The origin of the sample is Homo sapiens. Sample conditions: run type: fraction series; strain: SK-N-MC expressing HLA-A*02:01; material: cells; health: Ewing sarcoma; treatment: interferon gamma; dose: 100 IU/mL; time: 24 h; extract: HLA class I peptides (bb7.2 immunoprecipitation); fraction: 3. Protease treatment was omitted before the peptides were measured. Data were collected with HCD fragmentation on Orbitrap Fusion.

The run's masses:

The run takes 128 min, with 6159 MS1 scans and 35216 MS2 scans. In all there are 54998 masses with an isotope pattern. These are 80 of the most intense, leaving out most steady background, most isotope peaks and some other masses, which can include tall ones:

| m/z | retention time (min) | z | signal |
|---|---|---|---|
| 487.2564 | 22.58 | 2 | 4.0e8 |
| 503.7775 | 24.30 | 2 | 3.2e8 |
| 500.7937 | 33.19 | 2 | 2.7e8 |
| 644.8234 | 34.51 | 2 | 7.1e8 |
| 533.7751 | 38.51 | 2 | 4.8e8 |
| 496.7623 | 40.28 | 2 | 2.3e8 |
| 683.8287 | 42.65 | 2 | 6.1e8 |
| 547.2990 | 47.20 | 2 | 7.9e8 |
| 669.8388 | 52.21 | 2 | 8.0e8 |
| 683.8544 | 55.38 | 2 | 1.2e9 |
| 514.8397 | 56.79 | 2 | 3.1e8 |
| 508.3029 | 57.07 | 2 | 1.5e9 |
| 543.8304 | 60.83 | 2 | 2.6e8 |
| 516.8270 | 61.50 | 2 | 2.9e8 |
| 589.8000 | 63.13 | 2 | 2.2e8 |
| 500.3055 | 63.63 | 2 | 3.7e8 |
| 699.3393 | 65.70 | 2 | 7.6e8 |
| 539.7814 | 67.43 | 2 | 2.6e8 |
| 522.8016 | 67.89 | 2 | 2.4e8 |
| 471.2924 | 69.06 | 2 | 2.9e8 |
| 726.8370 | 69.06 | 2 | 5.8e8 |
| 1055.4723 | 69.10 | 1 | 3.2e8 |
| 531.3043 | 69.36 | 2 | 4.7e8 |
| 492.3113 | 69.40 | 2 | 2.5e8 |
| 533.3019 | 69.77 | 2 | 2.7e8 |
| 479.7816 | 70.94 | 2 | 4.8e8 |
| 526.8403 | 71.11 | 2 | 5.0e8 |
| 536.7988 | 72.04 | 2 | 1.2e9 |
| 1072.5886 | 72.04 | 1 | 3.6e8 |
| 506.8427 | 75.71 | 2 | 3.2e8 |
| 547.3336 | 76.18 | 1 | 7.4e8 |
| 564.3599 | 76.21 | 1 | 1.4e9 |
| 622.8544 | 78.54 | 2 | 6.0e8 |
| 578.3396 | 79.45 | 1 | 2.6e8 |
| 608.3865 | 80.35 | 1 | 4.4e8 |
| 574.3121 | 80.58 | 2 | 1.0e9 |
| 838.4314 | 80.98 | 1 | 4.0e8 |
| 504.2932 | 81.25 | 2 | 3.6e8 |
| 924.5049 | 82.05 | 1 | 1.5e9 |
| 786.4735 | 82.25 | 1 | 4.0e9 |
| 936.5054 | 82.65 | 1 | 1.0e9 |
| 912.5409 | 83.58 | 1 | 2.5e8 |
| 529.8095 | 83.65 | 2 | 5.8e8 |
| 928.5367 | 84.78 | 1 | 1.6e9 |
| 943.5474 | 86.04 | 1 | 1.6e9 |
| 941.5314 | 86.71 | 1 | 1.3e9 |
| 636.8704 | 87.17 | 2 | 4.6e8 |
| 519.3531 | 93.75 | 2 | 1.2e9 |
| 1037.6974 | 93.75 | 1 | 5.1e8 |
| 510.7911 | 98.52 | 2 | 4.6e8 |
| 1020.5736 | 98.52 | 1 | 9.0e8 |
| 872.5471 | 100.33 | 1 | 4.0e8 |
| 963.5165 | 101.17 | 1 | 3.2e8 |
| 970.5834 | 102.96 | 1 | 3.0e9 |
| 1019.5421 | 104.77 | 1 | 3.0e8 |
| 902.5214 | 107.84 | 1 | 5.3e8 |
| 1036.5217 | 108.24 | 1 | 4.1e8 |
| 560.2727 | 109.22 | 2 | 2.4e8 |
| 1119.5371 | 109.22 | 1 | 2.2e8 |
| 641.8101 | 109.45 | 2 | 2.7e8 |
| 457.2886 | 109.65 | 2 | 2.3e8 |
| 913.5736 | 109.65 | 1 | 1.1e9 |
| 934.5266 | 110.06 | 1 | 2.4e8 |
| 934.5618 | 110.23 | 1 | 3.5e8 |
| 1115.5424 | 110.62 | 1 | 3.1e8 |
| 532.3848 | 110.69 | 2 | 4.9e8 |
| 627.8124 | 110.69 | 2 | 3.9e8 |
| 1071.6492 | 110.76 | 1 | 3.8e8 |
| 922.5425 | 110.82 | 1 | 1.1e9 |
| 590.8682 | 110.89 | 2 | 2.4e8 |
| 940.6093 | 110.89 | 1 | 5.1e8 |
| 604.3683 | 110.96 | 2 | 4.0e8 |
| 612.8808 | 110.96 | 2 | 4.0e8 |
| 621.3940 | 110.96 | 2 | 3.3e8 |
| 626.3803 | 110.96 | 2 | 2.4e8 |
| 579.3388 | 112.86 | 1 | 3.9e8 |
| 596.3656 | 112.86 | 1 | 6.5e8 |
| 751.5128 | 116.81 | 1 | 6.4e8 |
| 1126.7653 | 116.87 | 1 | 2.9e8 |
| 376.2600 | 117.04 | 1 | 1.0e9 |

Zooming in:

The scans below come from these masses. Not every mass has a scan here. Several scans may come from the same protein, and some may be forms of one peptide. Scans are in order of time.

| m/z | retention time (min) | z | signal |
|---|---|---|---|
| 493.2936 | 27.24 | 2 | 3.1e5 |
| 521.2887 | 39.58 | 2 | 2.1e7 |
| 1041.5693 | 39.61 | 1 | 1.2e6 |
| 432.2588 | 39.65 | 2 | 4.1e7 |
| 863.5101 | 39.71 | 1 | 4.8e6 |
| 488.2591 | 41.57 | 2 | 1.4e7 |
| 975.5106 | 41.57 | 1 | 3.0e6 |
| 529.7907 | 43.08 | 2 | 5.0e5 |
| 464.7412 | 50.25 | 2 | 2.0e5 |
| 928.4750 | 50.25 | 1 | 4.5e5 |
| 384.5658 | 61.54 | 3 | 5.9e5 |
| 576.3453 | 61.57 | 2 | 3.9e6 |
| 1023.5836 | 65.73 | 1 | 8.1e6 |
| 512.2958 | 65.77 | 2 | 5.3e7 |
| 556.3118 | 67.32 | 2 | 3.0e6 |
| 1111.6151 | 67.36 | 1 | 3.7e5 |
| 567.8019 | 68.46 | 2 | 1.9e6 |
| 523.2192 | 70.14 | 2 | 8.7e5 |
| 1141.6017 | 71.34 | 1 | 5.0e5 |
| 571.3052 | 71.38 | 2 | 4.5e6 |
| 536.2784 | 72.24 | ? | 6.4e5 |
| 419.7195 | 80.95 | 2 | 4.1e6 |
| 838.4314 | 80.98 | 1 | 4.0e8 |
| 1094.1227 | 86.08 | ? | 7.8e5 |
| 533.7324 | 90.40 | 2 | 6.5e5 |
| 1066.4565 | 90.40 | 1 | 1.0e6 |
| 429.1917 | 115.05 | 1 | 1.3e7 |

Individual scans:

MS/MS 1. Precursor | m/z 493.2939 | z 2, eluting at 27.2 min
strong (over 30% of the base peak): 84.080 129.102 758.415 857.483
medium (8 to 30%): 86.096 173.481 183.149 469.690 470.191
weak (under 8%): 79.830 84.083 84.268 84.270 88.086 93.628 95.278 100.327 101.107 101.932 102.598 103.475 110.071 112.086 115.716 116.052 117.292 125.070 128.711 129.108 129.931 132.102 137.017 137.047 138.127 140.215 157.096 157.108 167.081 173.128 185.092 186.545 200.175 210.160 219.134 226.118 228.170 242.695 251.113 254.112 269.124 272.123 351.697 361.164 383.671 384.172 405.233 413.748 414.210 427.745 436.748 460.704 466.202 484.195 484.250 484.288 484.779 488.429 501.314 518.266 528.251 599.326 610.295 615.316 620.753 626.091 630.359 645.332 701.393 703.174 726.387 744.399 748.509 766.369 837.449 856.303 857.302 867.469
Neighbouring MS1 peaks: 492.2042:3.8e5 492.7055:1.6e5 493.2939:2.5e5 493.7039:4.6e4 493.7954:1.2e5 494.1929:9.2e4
Likeliest peptide: KVGAERNVL (99%)
Protein: Heat shock cognate 71 kDa protein (HSPA8, P11142)
Peaks accounted for: 84.08 (immonium K-NH3), 86.10 (immonium L/I), 101.11 (a1), 112.09 (immonium R-NH3), 132.10 (y1), 200.18 (a2), 210.16 (b2-H2O), 228.17 (b2), 414.21 (internal GAER), 427.75 (b8++), 484.29 (prec-H2O++), 484.78 (prec-NH3++), 501.31 (y4), 630.36 (y5), 701.39 (y6), 758.42 (y7), 837.45 (b8-NH3), 857.48 (y8)

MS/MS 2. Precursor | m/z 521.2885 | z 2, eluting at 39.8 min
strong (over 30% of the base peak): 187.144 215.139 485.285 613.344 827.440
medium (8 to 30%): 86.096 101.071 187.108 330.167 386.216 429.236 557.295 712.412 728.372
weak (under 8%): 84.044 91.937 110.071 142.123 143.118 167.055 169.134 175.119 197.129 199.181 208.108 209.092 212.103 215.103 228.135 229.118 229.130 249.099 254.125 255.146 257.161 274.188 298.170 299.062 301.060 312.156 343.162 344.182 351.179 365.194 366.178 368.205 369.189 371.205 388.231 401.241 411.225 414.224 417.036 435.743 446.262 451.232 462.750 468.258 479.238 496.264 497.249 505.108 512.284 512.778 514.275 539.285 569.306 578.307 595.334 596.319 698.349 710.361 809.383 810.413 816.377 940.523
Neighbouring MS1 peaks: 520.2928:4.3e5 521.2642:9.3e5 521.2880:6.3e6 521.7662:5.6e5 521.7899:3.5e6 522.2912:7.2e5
Likeliest peptide: TLDVQPNRV (99%)
Protein: Protocadherin Fat 4 (FAT4, Q6V0I7)
Peaks accounted for: 84.04 (immonium Q-NH3), 86.10 (immonium L/I), 101.07 (immonium Q), 187.11 (internal DV-CO), 187.14 (a2), 197.13 (b2-H2O), 212.10 (internal PN), 215.10 (internal DV), 215.14 (b2), 228.14 (internal VQ), 229.12 (internal LD), 257.16 (y2-NH3), 274.19 (y2), 312.16 (b3-H2O), 330.17 (b3), 343.16 (internal DVQ), 368.21 (internal PNR), 371.21 (y3-NH3), 388.23 (y3), 401.24 (a4), 411.23 (b4-H2O), 414.22 (y7++), 429.24 (b4), 462.75 (b8++), 468.26 (y4-NH3), 485.29 (y4), 496.26 (internal QPNR), 512.28 (prec-H2O++), 512.78 (prec-NH3++), 539.29 (b5-H2O), 557.30 (b5), 596.32 (y5-NH3), 613.34 (y5), 712.41 (y6), 810.41 (y7-NH3), 827.44 (y7), 940.52 (y8)

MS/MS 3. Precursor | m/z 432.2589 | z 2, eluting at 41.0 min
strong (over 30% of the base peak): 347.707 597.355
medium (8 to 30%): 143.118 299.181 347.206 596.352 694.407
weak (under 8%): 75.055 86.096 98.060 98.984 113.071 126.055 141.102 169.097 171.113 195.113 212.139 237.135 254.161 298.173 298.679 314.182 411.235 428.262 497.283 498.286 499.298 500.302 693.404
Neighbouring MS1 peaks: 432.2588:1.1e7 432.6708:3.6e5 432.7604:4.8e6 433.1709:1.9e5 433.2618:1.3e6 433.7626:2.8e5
Likeliest peptide: GIPPAPRGV (99%)
Protein: Heat shock cognate 71 kDa protein (HSPA8, P11142) (or a close relative)
Peaks accounted for: 86.10 (immonium L/I), 143.12 (a2), 171.11 (b2), 298.68 (y6++), 314.18 (y3-NH3), 347.21 (y7++), 411.24 (y4-NH3), 428.26 (y4), 499.30 (y5), 596.35 (y6), 693.40 (y7)

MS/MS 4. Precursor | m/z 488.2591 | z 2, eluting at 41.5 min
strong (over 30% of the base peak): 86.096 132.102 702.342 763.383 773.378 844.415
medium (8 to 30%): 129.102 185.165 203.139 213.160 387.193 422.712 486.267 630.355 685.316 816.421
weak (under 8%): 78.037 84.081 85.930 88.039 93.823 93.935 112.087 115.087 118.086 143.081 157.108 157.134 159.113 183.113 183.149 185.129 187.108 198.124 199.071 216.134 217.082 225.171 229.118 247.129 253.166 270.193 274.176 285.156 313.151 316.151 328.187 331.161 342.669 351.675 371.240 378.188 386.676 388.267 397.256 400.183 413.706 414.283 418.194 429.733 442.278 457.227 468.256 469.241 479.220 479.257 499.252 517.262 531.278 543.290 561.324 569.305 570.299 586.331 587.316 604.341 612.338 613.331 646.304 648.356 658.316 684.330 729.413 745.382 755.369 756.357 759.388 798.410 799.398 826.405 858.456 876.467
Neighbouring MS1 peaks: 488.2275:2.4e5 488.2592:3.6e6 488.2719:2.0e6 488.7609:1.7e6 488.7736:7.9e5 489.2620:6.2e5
Likeliest peptide: RLTDTDAAI (99%)
Protein: Mitotic checkpoint serine/threonine-protein kinase BUB1 (BUB1, O43683)
Peaks accounted for: 86.10 (immonium L/I), 88.04 (immonium D), 112.09 (immonium R-NH3), 115.09 (internal AA-CO), 132.10 (y1), 143.08 (internal AA), 185.13 (y2-H2O), 199.07 (internal TD-H2O), 203.14 (y2), 217.08 (internal TD), 253.17 (b2-NH3), 270.19 (b2), 274.18 (y3), 285.16 (b5-H2O++), 342.67 (b6-H2O++), 351.68 (b6++), 371.24 (b3), 378.19 (b7-H2O++), 387.19 (b7++), 413.71 (b8-H2O++), 422.71 (b8++), 468.26 (b4-H2O), 469.24 (b4-NH3), 479.26 (prec-H2O++), 486.27 (b4), 569.31 (b5-H2O), 587.32 (b5), 684.33 (b6-H2O), 685.32 (b6-NH3), 702.34 (b6), 745.38 (a7), 755.37 (b7-H2O), 756.36 (b7-NH3), 773.38 (b7), 816.42 (a8), 826.41 (b8-H2O), 844.42 (b8)
Probable second peptide in the scan: VLDSKSVEV/2 at m/z 488.27, with 118.09 (y1), 213.16 (b2), 247.13 (y2), 328.19 (b3), 561.32 (y5), 648.36 (y6), 729.41 (b7), 763.38 (y7), 858.46 (b8), 876.47 (y8)

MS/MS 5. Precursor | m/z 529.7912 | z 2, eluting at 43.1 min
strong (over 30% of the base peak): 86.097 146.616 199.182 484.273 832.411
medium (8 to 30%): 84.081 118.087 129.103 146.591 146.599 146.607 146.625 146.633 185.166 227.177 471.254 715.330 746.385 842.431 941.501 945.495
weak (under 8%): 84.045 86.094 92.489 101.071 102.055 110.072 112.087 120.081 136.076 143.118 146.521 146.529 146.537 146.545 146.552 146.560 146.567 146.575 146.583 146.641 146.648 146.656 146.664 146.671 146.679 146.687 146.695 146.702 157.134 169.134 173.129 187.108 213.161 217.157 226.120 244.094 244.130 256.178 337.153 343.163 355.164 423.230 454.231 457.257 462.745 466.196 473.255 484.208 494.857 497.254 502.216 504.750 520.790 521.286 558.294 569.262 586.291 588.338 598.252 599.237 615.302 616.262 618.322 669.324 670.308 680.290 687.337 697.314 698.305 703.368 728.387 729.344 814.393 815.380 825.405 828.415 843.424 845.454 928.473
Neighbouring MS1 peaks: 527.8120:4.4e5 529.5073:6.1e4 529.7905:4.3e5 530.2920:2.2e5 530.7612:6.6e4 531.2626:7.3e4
Likeliest peptide: ILEDKENVV (99%)
Protein: Mitotic checkpoint serine/threonine-protein kinase BUB1 (BUB1, O43683)
Peaks accounted for: 84.05 (immonium E-H2O), 84.08 (immonium K-NH3), 86.10 (immonium L/I), 102.06 (immonium E), 118.09 (y1), 199.18 (a2), 217.16 (y2), 227.18 (b2), 244.09 (internal EN), 244.13 (internal DK), 343.16 (internal ENV), 462.75 (b8-NH3++), 473.26 (y8++), 502.22 (internal EDKE), 520.79 (prec-H2O++), 521.29 (prec-NH3++), 588.34 (y5), 703.37 (y6), 728.39 (b6), 814.39 (y7-H2O), 815.38 (y7-NH3), 825.41 (b7-NH3), 832.41 (y7), 842.43 (b7), 928.47 (y8-NH3), 941.50 (b8), 945.50 (y8)

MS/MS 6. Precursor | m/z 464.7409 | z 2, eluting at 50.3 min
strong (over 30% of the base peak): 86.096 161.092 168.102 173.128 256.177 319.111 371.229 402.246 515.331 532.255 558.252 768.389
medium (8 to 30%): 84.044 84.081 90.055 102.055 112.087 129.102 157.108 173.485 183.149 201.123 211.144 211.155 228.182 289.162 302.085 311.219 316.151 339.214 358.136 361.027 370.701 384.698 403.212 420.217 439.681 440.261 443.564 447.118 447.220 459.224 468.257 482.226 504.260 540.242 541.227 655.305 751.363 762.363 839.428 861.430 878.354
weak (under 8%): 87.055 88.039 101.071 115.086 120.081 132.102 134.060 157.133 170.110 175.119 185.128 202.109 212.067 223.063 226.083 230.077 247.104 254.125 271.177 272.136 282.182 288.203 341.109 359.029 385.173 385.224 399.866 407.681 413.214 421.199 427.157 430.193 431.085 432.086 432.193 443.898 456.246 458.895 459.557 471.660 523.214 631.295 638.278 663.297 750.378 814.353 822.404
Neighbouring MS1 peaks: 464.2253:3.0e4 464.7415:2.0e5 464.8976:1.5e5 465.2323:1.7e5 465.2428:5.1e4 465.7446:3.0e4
Likeliest peptide: SLDNQPLAA (99%)
Protein: Probable E3 ubiquitin-protein ligase HECTD4 (HECTD4, Q9Y4D8)
Peaks accounted for: 84.04 (immonium Q-NH3), 86.10 (immonium L/I), 87.06 (immonium N), 88.04 (immonium D), 90.06 (y1), 101.07 (immonium Q), 161.09 (y2), 173.13 (a2), 201.12 (b2), 282.18 (internal PLA), 316.15 (b3), 358.14 (internal DNQ), 371.23 (y4), 430.19 (b4), 540.24 (b5-H2O), 541.23 (b5-NH3), 558.25 (b5), 638.28 (b6-NH3), 655.31 (b6), 750.38 (b7-H2O), 751.36 (b7-NH3), 768.39 (b7), 822.40 (b8-NH3), 839.43 (b8)

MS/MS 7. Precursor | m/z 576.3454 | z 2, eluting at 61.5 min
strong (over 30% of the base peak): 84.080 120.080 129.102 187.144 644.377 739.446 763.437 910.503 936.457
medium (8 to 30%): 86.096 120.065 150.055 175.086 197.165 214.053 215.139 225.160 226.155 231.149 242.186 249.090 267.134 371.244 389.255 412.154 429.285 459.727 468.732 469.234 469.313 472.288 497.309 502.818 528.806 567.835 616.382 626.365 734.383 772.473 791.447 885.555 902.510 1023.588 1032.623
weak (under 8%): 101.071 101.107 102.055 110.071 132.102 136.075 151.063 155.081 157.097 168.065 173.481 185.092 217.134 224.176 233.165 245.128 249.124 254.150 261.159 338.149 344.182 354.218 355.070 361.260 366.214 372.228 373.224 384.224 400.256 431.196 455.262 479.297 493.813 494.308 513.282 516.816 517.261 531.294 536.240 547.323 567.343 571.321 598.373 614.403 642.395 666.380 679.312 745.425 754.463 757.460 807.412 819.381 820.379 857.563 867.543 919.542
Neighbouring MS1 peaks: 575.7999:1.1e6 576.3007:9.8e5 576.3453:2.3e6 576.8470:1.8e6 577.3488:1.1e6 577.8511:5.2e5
Likeliest peptide: KLFPKGTIFT (99%)
Protein: Mitotic checkpoint serine/threonine-protein kinase BUB1 (BUB1, O43683)
Peaks accounted for: 84.08 (immonium K-NH3), 86.10 (immonium L/I), 101.11 (a1), 102.06 (y1-H2O), 120.07 (y1), 120.08 (immonium F), 224.18 (b2-H2O), 225.16 (b2-NH3), 242.19 (b2), 249.12 (y2-H2O), 267.13 (y2), 361.26 (a3), 371.24 (b3-H2O), 372.23 (b3-NH3), 373.22 (internal FPK), 384.22 (internal PKGT), 389.26 (b3), 400.26 (internal KGTI), 497.31 (internal PKGTI), 516.82 (b9++), 567.34 (prec-H2O++), 567.84 (prec-NH3++), 614.40 (b5), 644.38 (internal PKGTIF), 666.38 (y6), 745.43 (y7-H2O), 754.46 (b7-H2O), 763.44 (y7), 772.47 (b7), 857.56 (a8), 867.54 (b8-H2O), 885.56 (b8), 910.50 (y8), 1023.59 (y9), 1032.62 (b9)
Probable second peptide in the scan: TM[+15.9949]YPGLPSRL/2 at m/z 575.80, with 132.10 (y1), 249.09 (b2), 412.15 (b3), 472.29 (y4), 642.40 (y6), 679.31 (b6), 739.45 (y7), 902.51 (y8)

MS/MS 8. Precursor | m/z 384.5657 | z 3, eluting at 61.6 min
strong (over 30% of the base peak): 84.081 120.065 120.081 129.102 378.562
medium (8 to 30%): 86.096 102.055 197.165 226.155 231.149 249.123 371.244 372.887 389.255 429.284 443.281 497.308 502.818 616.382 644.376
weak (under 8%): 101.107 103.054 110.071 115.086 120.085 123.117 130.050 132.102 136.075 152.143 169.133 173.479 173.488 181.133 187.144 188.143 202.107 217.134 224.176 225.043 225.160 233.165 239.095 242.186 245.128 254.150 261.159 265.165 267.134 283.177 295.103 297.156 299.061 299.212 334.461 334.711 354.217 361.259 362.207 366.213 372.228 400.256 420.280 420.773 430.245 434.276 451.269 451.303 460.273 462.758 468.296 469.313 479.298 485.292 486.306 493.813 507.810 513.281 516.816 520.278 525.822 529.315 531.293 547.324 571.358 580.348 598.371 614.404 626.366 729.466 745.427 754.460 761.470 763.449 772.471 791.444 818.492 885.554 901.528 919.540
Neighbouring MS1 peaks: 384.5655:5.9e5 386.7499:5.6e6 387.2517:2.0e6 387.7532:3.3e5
The same neutral mass as scan 7, in a different charge state and at about the same time. The peaks in common include that scan's b2, b3, b5, b7, b8, b9++, y1 and y2.
Likeliest peptide: KLFPKGTIFT (99%)
Protein: Mitotic checkpoint serine/threonine-protein kinase BUB1 (BUB1, O43683)
Peaks accounted for: 84.08 (immonium K-NH3), 86.10 (immonium L/I), 101.11 (a1), 102.06 (y1-H2O), 120.07 (y1), 120.08 (immonium F), 217.13 (internal FP-CO), 224.18 (b2-H2O), 225.16 (b2-NH3), 226.16 (internal PK), 233.17 (internal LF-CO), 242.19 (b2), 245.13 (internal FP), 249.12 (y2-H2O), 261.16 (internal LF), 267.13 (y2), 283.18 (internal PKG), 361.26 (a3), 362.21 (y3-H2O), 371.24 (b3-H2O), 372.23 (b3-NH3), 378.56 (prec-H2O+++), 389.26 (b3), 400.26 (internal KGTI), 430.25 (internal FPKG), 434.28 (b8-H2O++), 443.28 (b8++), 468.30 (b4-H2O), 486.31 (b4), 497.31 (internal PKGTI), 507.81 (b9-H2O++), 516.82 (b9++), 520.28 (y5-H2O), 614.40 (b5), 644.38 (internal PKGTIF), 745.43 (y7-H2O), 754.46 (b7-H2O), 772.47 (b7), 885.55 (b8)

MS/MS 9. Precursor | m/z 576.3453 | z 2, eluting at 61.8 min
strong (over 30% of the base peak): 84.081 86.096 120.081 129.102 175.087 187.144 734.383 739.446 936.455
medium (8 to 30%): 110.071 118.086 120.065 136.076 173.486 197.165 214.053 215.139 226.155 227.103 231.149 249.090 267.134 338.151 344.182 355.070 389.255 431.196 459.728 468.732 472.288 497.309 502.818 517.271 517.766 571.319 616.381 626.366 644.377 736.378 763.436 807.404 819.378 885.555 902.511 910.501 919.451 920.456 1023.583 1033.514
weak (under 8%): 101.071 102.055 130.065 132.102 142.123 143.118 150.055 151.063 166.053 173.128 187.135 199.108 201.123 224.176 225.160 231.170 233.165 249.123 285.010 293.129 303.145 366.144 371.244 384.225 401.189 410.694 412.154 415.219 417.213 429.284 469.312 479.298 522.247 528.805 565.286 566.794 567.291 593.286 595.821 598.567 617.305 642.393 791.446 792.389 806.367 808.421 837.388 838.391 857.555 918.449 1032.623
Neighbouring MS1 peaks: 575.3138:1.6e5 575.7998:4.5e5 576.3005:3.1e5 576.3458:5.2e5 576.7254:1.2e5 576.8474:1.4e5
The same precursor as scan 7 and at about the same time. The peaks in common include scan 7's b3, b8, b9, y1, y2, y7, y8 and y9.
Likeliest peptide: KLFPKGTIFT (99%)
Protein: Mitotic checkpoint serine/threonine-protein kinase BUB1 (BUB1, O43683)
Peaks accounted for: 84.08 (immonium K-NH3), 86.10 (immonium L/I), 102.06 (y1-H2O), 120.07 (y1), 120.08 (immonium F), 224.18 (b2-H2O), 225.16 (b2-NH3), 249.12 (y2-H2O), 267.13 (y2), 371.24 (b3-H2O), 389.26 (b3), 763.44 (y7), 857.56 (a8), 885.56 (b8), 910.50 (y8), 1023.58 (y9), 1032.62 (b9)
Probable second peptide in the scan: TM[+15.9949]YPGLPSRL/2 at m/z 575.80, with 132.10 (y1), 249.09 (b2), 412.15 (b3), 472.29 (y4), 642.39 (y6), 739.45 (y7), 902.51 (y8)

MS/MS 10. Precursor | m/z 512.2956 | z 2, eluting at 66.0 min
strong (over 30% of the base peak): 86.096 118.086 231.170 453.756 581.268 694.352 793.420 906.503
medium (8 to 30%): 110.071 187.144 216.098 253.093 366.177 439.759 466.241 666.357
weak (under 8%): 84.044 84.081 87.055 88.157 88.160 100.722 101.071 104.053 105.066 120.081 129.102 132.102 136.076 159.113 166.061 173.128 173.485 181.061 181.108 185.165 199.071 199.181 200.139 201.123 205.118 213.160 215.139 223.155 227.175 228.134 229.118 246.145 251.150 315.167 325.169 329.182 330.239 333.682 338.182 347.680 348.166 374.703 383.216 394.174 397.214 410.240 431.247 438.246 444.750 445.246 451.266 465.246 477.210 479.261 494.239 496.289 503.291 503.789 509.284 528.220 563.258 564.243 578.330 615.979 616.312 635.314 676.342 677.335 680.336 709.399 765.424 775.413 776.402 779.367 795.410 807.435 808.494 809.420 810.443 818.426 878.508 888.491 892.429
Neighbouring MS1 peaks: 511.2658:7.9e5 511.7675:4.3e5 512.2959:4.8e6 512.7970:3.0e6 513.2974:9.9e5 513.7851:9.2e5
Likeliest peptide: SQIHDIVLV (99%)
Protein: Heat shock cognate 71 kDa protein (HSPA8, P11142)
Peaks accounted for: 84.04 (immonium Q-NH3), 86.10 (immonium L/I), 101.07 (immonium Q), 110.07 (immonium H), 118.09 (y1), 199.07 (b2-NH3), 201.12 (internal DI-CO), 213.16 (y2-H2O), 216.10 (b2), 223.16 (internal IH-CO), 229.12 (internal DI), 231.17 (y2), 251.15 (internal IH), 253.09 (internal HD), 329.18 (b3), 330.24 (y3), 347.68 (b6++), 366.18 (internal IHD), 397.21 (b7++), 438.25 (a4), 444.75 (b8-H2O++), 445.25 (b8-NH3++), 453.76 (b8++), 465.25 (internal HDIV), 466.24 (b4), 479.26 (internal IHDI), 494.24 (internal QIHD), 503.29 (prec-H2O++), 503.79 (prec-H2O++ isotope), 563.26 (b5-H2O), 564.24 (b5-NH3), 581.27 (b5), 666.36 (a6), 676.34 (b6-H2O), 694.35 (b6), 765.42 (a7), 775.41 (b7-H2O), 793.42 (b7), 808.49 (y7), 878.51 (a8), 888.49 (b8-H2O), 906.50 (b8)

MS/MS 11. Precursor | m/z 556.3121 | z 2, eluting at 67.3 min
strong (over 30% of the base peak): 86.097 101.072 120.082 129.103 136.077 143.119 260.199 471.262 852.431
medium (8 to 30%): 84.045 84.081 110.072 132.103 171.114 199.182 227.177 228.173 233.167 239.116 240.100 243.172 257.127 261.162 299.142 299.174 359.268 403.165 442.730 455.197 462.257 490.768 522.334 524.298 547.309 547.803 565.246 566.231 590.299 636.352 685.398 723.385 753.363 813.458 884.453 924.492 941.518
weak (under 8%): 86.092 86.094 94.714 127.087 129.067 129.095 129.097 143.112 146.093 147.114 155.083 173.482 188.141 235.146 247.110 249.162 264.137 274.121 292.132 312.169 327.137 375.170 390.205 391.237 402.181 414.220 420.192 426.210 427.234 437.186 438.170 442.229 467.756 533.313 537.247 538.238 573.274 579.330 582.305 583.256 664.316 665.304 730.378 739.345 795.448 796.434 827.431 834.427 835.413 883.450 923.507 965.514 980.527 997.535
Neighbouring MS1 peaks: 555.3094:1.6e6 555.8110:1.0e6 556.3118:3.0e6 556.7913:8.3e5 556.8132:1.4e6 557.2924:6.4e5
Likeliest peptide: GLQQYYVKL (99%)
Protein: ATP-dependent RNA helicase DDX39A (DDX39A, O00148) (or a close relative)
Peaks accounted for: 84.05 (immonium Q-NH3), 84.08 (immonium K-NH3), 86.10 (immonium L/I), 101.07 (immonium Q), 132.10 (y1), 136.08 (immonium Y), 143.12 (a2), 171.11 (b2), 228.17 (internal VK), 243.17 (y2-NH3), 257.13 (internal QQ), 260.20 (y2), 264.14 (internal QY-CO), 292.13 (internal QY), 299.14 (internal YY-CO), 299.17 (b3), 327.14 (internal YY), 359.27 (y3), 391.24 (internal YVK), 420.19 (internal QQY), 427.23 (b4), 455.20 (internal QYY), 471.26 (y7++), 490.77 (b8++), 522.33 (y4), 547.31 (prec-H2O++), 547.80 (prec-NH3++), 573.27 (b5-NH3), 583.26 (internal QQYY), 590.30 (b5), 685.40 (y5), 753.36 (b6), 796.43 (y6-NH3), 813.46 (y6), 834.43 (b7-H2O), 835.41 (b7-NH3), 852.43 (b7), 924.49 (y7-NH3), 941.52 (y7), 980.53 (b8)
Probable second peptide in the scan: FLESGGFRSL/2 at m/z 556.79, with 261.16 (b2), 390.21 (b3), 579.33 (y5), 636.35 (y6), 723.39 (y7), 965.51 (y9)

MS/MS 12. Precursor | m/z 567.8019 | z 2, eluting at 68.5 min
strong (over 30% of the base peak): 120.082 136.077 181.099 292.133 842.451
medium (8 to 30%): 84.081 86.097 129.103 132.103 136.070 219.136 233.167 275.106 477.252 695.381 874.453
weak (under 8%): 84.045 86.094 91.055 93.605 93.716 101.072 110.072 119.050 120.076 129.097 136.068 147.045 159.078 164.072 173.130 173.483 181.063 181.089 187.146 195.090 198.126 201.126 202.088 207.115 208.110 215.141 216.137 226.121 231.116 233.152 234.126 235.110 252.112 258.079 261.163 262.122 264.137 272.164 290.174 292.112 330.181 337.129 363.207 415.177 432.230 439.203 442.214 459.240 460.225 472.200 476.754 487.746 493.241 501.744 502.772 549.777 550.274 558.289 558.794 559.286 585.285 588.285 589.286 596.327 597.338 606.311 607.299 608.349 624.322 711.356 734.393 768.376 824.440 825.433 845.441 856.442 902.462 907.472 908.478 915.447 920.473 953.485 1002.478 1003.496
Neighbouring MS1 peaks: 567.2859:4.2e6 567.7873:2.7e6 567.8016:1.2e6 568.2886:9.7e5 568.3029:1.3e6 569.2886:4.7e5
Likeliest peptide: FLYNHGIGTL (99%)
Protein: Mitotic checkpoint serine/threonine-protein kinase BUB1 (BUB1, O43683)
Peaks accounted for: 86.10 (immonium L/I), 110.07 (immonium H), 120.08 (immonium F), 132.10 (y1), 136.08 (immonium Y), 215.14 (y2-H2O), 233.15 (y2), 233.17 (a2), 261.16 (b2), 272.16 (y3-H2O), 290.17 (y3), 415.18 (internal YNH), 472.20 (internal YNHG), 597.34 (y6), 845.44 (b7), 856.44 (y8-H2O), 874.45 (y8), 902.46 (b8)
Probable second peptide in the scan: YQFSKNFSL/2 at m/z 567.29, with 219.14 (y2), 292.13 (b2), 439.20 (b3), 608.35 (y5), 695.38 (y6), 768.38 (b6), 842.45 (y7), 915.45 (b7), 1002.48 (b8)

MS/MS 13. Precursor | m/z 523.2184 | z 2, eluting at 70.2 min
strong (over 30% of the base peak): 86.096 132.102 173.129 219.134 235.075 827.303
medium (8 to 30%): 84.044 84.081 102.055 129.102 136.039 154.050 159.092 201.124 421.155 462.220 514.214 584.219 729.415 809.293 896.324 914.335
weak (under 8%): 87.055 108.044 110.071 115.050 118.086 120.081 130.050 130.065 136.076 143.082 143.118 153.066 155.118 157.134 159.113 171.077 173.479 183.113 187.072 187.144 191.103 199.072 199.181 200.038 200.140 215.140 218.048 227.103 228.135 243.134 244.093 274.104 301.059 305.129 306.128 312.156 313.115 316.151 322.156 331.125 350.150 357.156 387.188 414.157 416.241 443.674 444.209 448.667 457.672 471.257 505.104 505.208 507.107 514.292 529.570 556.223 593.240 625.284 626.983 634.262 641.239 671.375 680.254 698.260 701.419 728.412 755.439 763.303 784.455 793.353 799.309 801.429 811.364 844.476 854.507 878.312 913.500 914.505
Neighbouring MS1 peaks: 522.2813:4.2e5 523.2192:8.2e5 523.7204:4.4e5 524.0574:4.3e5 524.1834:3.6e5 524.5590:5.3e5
Likeliest peptide: SM[+15.9949]WYGGESL (99%)
Protein: Protocadherin Fat 4 (FAT4, Q6V0I7)
Peaks accounted for: 84.04 (immonium E-H2O), 86.10 (immonium L/I), 87.06 (internal GG-CO), 102.06 (immonium E), 115.05 (internal GG), 132.10 (y1), 136.08 (immonium Y), 159.09 (immonium W), 171.08 (b2-CH4SO), 187.07 (internal GE), 201.12 (y2-H2O), 219.13 (y2), 235.08 (b2), 244.09 (internal GGE), 274.10 (internal GES), 322.16 (internal WY-CO), 331.13 (internal GGES), 350.15 (internal WY), 357.16 (b3-CH4SO), 387.19 (y4-H2O), 421.16 (b3), 444.21 (y5-H2O), 462.22 (y5), 514.21 (prec-H2O++), 556.22 (a4), 584.22 (b4), 625.28 (y6), 634.26 (b6-CH4SO), 641.24 (b5), 680.25 (b6-H2O), 698.26 (b6), 763.30 (b7-CH4SO), 793.35 (y7-H2O), 799.31 (a7), 809.29 (b7-H2O), 811.36 (y7), 827.30 (b7), 896.32 (b8-H2O), 914.34 (b8)

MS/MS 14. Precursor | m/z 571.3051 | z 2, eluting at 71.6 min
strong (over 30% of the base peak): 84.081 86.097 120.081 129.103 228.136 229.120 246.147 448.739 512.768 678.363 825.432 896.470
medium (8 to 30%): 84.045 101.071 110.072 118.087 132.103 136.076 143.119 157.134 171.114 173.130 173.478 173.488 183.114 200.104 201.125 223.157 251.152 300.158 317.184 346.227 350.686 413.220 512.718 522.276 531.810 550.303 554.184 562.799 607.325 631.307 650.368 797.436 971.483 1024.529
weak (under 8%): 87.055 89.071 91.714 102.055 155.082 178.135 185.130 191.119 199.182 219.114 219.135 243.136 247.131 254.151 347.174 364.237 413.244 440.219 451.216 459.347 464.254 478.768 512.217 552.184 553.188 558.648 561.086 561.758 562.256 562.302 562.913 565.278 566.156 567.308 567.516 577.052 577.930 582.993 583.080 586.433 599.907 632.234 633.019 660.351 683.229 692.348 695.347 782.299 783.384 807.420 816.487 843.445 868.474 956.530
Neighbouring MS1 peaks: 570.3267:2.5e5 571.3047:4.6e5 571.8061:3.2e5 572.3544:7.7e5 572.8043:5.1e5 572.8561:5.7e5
Likeliest peptide: HLLGEGAFAQV (99%)
Protein: Mitotic checkpoint serine/threonine-protein kinase BUB1 (BUB1, O43683)
Peaks accounted for: 84.05 (immonium E-H2O), 86.10 (immonium L/I), 101.07 (immonium Q), 102.06 (immonium E), 110.07 (immonium H), 118.09 (y1), 120.08 (immonium F), 143.12 (internal LG-CO), 171.11 (internal LG), 191.12 (internal AF-CO), 200.10 (internal AQ), 219.11 (internal AF), 223.16 (a2), 228.14 (y2-H2O), 229.12 (y2-NH3), 246.15 (y2), 251.15 (b2), 300.16 (y3-NH3), 317.18 (y3), 346.23 (b3-H2O), 347.17 (internal FAQ), 364.24 (b3), 413.22 (b8++), 413.24 (internal LLGE), 448.74 (b9++), 464.25 (y4), 512.77 (b10++), 550.30 (b5), 562.30 (prec-H2O++), 562.80 (prec-NH3++), 607.33 (b6), 650.37 (a7), 660.35 (b7-H2O), 678.36 (b7), 797.44 (a8), 807.42 (b8-H2O), 825.43 (b8), 868.47 (a9), 896.47 (b9), 1024.53 (b10)

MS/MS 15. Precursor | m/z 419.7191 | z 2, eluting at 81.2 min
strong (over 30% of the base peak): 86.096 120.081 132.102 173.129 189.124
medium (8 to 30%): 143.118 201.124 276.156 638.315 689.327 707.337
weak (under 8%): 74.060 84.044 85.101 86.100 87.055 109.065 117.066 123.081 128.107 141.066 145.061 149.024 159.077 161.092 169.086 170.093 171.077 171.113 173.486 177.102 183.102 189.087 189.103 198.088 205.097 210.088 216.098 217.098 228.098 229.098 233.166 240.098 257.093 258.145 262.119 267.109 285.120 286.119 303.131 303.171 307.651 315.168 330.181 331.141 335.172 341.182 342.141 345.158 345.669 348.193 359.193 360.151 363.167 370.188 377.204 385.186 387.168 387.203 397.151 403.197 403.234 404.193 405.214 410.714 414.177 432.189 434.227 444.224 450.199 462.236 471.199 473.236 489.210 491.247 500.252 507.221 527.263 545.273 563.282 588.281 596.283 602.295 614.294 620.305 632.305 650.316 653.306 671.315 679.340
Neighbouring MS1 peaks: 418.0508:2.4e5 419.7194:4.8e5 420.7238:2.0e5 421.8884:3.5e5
Likeliest peptide: SLFGGTSGL (99%)
Protein: Probable E3 ubiquitin-protein ligase HECTD4 (HECTD4, Q9Y4D8)
Peaks accounted for: 74.06 (immonium T), 86.10 (immonium L/I), 117.07 (internal SG-CO), 120.08 (immonium F), 132.10 (y1), 141.07 (internal GT-H2O), 145.06 (internal SG), 159.08 (internal GT), 161.09 (internal TS-CO), 171.08 (internal TS-H2O), 171.11 (y2-H2O), 173.13 (a2), 177.10 (internal FG-CO), 189.09 (internal TS), 189.12 (y2), 198.09 (internal GGT-H2O), 201.12 (b2), 205.10 (internal FG), 216.10 (internal GGT), 258.15 (y3-H2O), 262.12 (internal FGG), 276.16 (y3), 303.13 (internal GGTS), 330.18 (b3-H2O), 348.19 (b3), 359.19 (y4-H2O), 363.17 (internal FGGT), 377.20 (y4), 387.20 (b4-H2O), 405.21 (b4), 410.71 (prec-H2O++), 434.23 (y5), 444.22 (b5-H2O), 462.24 (b5), 473.24 (y6-H2O), 491.25 (y6), 545.27 (b6-H2O), 563.28 (b6), 620.31 (y7-H2O), 632.31 (b7-H2O), 638.32 (y7), 650.32 (b7), 679.34 (a8), 689.33 (b8-H2O), 707.34 (b8)

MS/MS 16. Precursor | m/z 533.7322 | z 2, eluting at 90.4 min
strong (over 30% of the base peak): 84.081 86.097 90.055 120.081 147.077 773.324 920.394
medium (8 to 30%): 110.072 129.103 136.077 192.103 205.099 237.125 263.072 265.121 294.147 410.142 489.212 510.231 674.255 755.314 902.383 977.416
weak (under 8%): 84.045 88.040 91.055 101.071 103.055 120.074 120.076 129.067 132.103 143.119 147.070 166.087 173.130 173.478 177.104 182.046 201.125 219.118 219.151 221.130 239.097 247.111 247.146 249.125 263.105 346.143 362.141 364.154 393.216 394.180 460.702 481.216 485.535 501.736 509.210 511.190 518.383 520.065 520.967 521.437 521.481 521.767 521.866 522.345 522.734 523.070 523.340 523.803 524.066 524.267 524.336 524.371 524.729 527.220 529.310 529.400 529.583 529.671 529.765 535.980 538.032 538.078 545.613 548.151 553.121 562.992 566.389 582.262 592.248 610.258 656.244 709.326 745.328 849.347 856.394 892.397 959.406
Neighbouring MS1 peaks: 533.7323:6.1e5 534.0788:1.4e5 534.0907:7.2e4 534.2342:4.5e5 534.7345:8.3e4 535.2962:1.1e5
Likeliest peptide: YTFDM[+15.9949]VFGA (99%)
Protein: Kinesin-like protein KIF11 (KIF11, P52732)
Peaks accounted for: 88.04 (immonium D), 90.06 (y1), 120.08 (immonium F), 129.07 (y2-H2O), 136.08 (immonium Y), 147.08 (y2), 177.10 (internal FG-CO), 205.10 (internal FG), 219.15 (internal VF-CO), 221.13 (internal TF-CO), 237.13 (a2), 247.11 (b2-H2O), 247.15 (internal VF), 249.13 (internal TF), 263.07 (internal DM[+15.9949]), 263.11 (internal FD), 265.12 (b2), 294.15 (y3), 346.14 (internal TFD-H2O), 362.14 (internal DM[+15.9949]V), 364.15 (internal TFD), 393.22 (y4), 394.18 (b3-H2O), 410.14 (internal FDM[+15.9949]), 501.74 (prec-CH4SO++), 509.21 (b4-H2O), 511.19 (internal TFDM[+15.9949]), 524.73 (prec-H2O++), 527.22 (b4), 610.26 (b5-CH4SO), 656.24 (b5-H2O), 674.26 (b5), 709.33 (b6-CH4SO), 745.33 (a6), 755.31 (b6-H2O), 773.32 (b6), 856.39 (b7-CH4SO), 892.40 (a7), 902.38 (b7-H2O), 920.39 (b7), 959.41 (b8-H2O), 977.42 (b8)

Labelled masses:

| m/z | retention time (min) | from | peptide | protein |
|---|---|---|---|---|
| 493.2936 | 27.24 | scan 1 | KVGAERNVL | HSPA8 |
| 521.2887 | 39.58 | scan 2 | TLDVQPNRV | FAT4 |
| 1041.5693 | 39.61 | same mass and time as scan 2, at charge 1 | TLDVQPNRV | FAT4 |
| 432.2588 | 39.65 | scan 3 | GIPPAPRGV | HSPA8 (or a close relative) |
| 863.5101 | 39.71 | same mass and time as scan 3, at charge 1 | GIPPAPRGV | HSPA8 (or a close relative) |
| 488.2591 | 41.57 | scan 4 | RLTDTDAAI | BUB1 |
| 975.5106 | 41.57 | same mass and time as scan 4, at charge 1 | RLTDTDAAI | BUB1 |
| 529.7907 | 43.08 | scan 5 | ILEDKENVV | BUB1 |
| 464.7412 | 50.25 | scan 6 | SLDNQPLAA | HECTD4 |
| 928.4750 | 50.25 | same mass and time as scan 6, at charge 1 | SLDNQPLAA | HECTD4 |
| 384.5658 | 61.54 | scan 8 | KLFPKGTIFT | BUB1 |
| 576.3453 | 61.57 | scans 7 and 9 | KLFPKGTIFT | BUB1 |
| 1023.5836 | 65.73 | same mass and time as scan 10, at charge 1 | SQIHDIVLV | HSPA8 |
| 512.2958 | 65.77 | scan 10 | SQIHDIVLV | HSPA8 |
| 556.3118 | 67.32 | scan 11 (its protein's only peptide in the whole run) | GLQQYYVKL | DDX39A (or a close relative) (rests on one peptide) |
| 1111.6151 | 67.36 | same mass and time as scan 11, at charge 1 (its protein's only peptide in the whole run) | GLQQYYVKL | DDX39A (or a close relative) (rests on one peptide) |
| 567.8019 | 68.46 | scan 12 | FLYNHGIGTL | BUB1 |
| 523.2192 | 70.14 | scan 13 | SM[+15.9949]WYGGESL | FAT4 |
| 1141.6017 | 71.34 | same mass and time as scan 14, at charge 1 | HLLGEGAFAQV | BUB1 |
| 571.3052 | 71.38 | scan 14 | HLLGEGAFAQV | BUB1 |
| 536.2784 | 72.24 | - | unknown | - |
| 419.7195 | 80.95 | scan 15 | SLFGGTSGL | HECTD4 |
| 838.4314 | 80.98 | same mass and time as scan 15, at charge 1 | SLFGGTSGL | HECTD4 |
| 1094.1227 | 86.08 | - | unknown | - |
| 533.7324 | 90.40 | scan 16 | YTFDM[+15.9949]VFGA | KIF11 |
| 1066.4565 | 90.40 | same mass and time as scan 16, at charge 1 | YTFDM[+15.9949]VFGA | KIF11 |
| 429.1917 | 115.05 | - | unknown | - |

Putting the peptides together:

- Scans 1, 3 and 10: 3 peptides of Heat shock cognate 71 kDa protein (HSPA8, P11142). These scans cover residues 188-196, 329-337 and 463-471 of its 646 residues. 1 of the peptides could also come from a close relative.
- Scans 2 and 13: 2 peptides of Protocadherin Fat 4 (FAT4, Q6V0I7). These scans cover residues 4099-4107 and 4368-4376 of its 4981 residues.
- Scans 4, 5, 7, 8, 9, 12 and 14: 5 peptides of Mitotic checkpoint serine/threonine-protein kinase BUB1 (BUB1, O43683). These scans cover residues 88-97, 621-629, 699-707, 791-801 and 954-963 of its 1085 residues.
- Scans 6 and 15: 2 peptides of Probable E3 ubiquitin-protein ligase HECTD4 (HECTD4, Q9Y4D8). These scans cover residues 156-164 and 3153-3161 of its 3996 residues.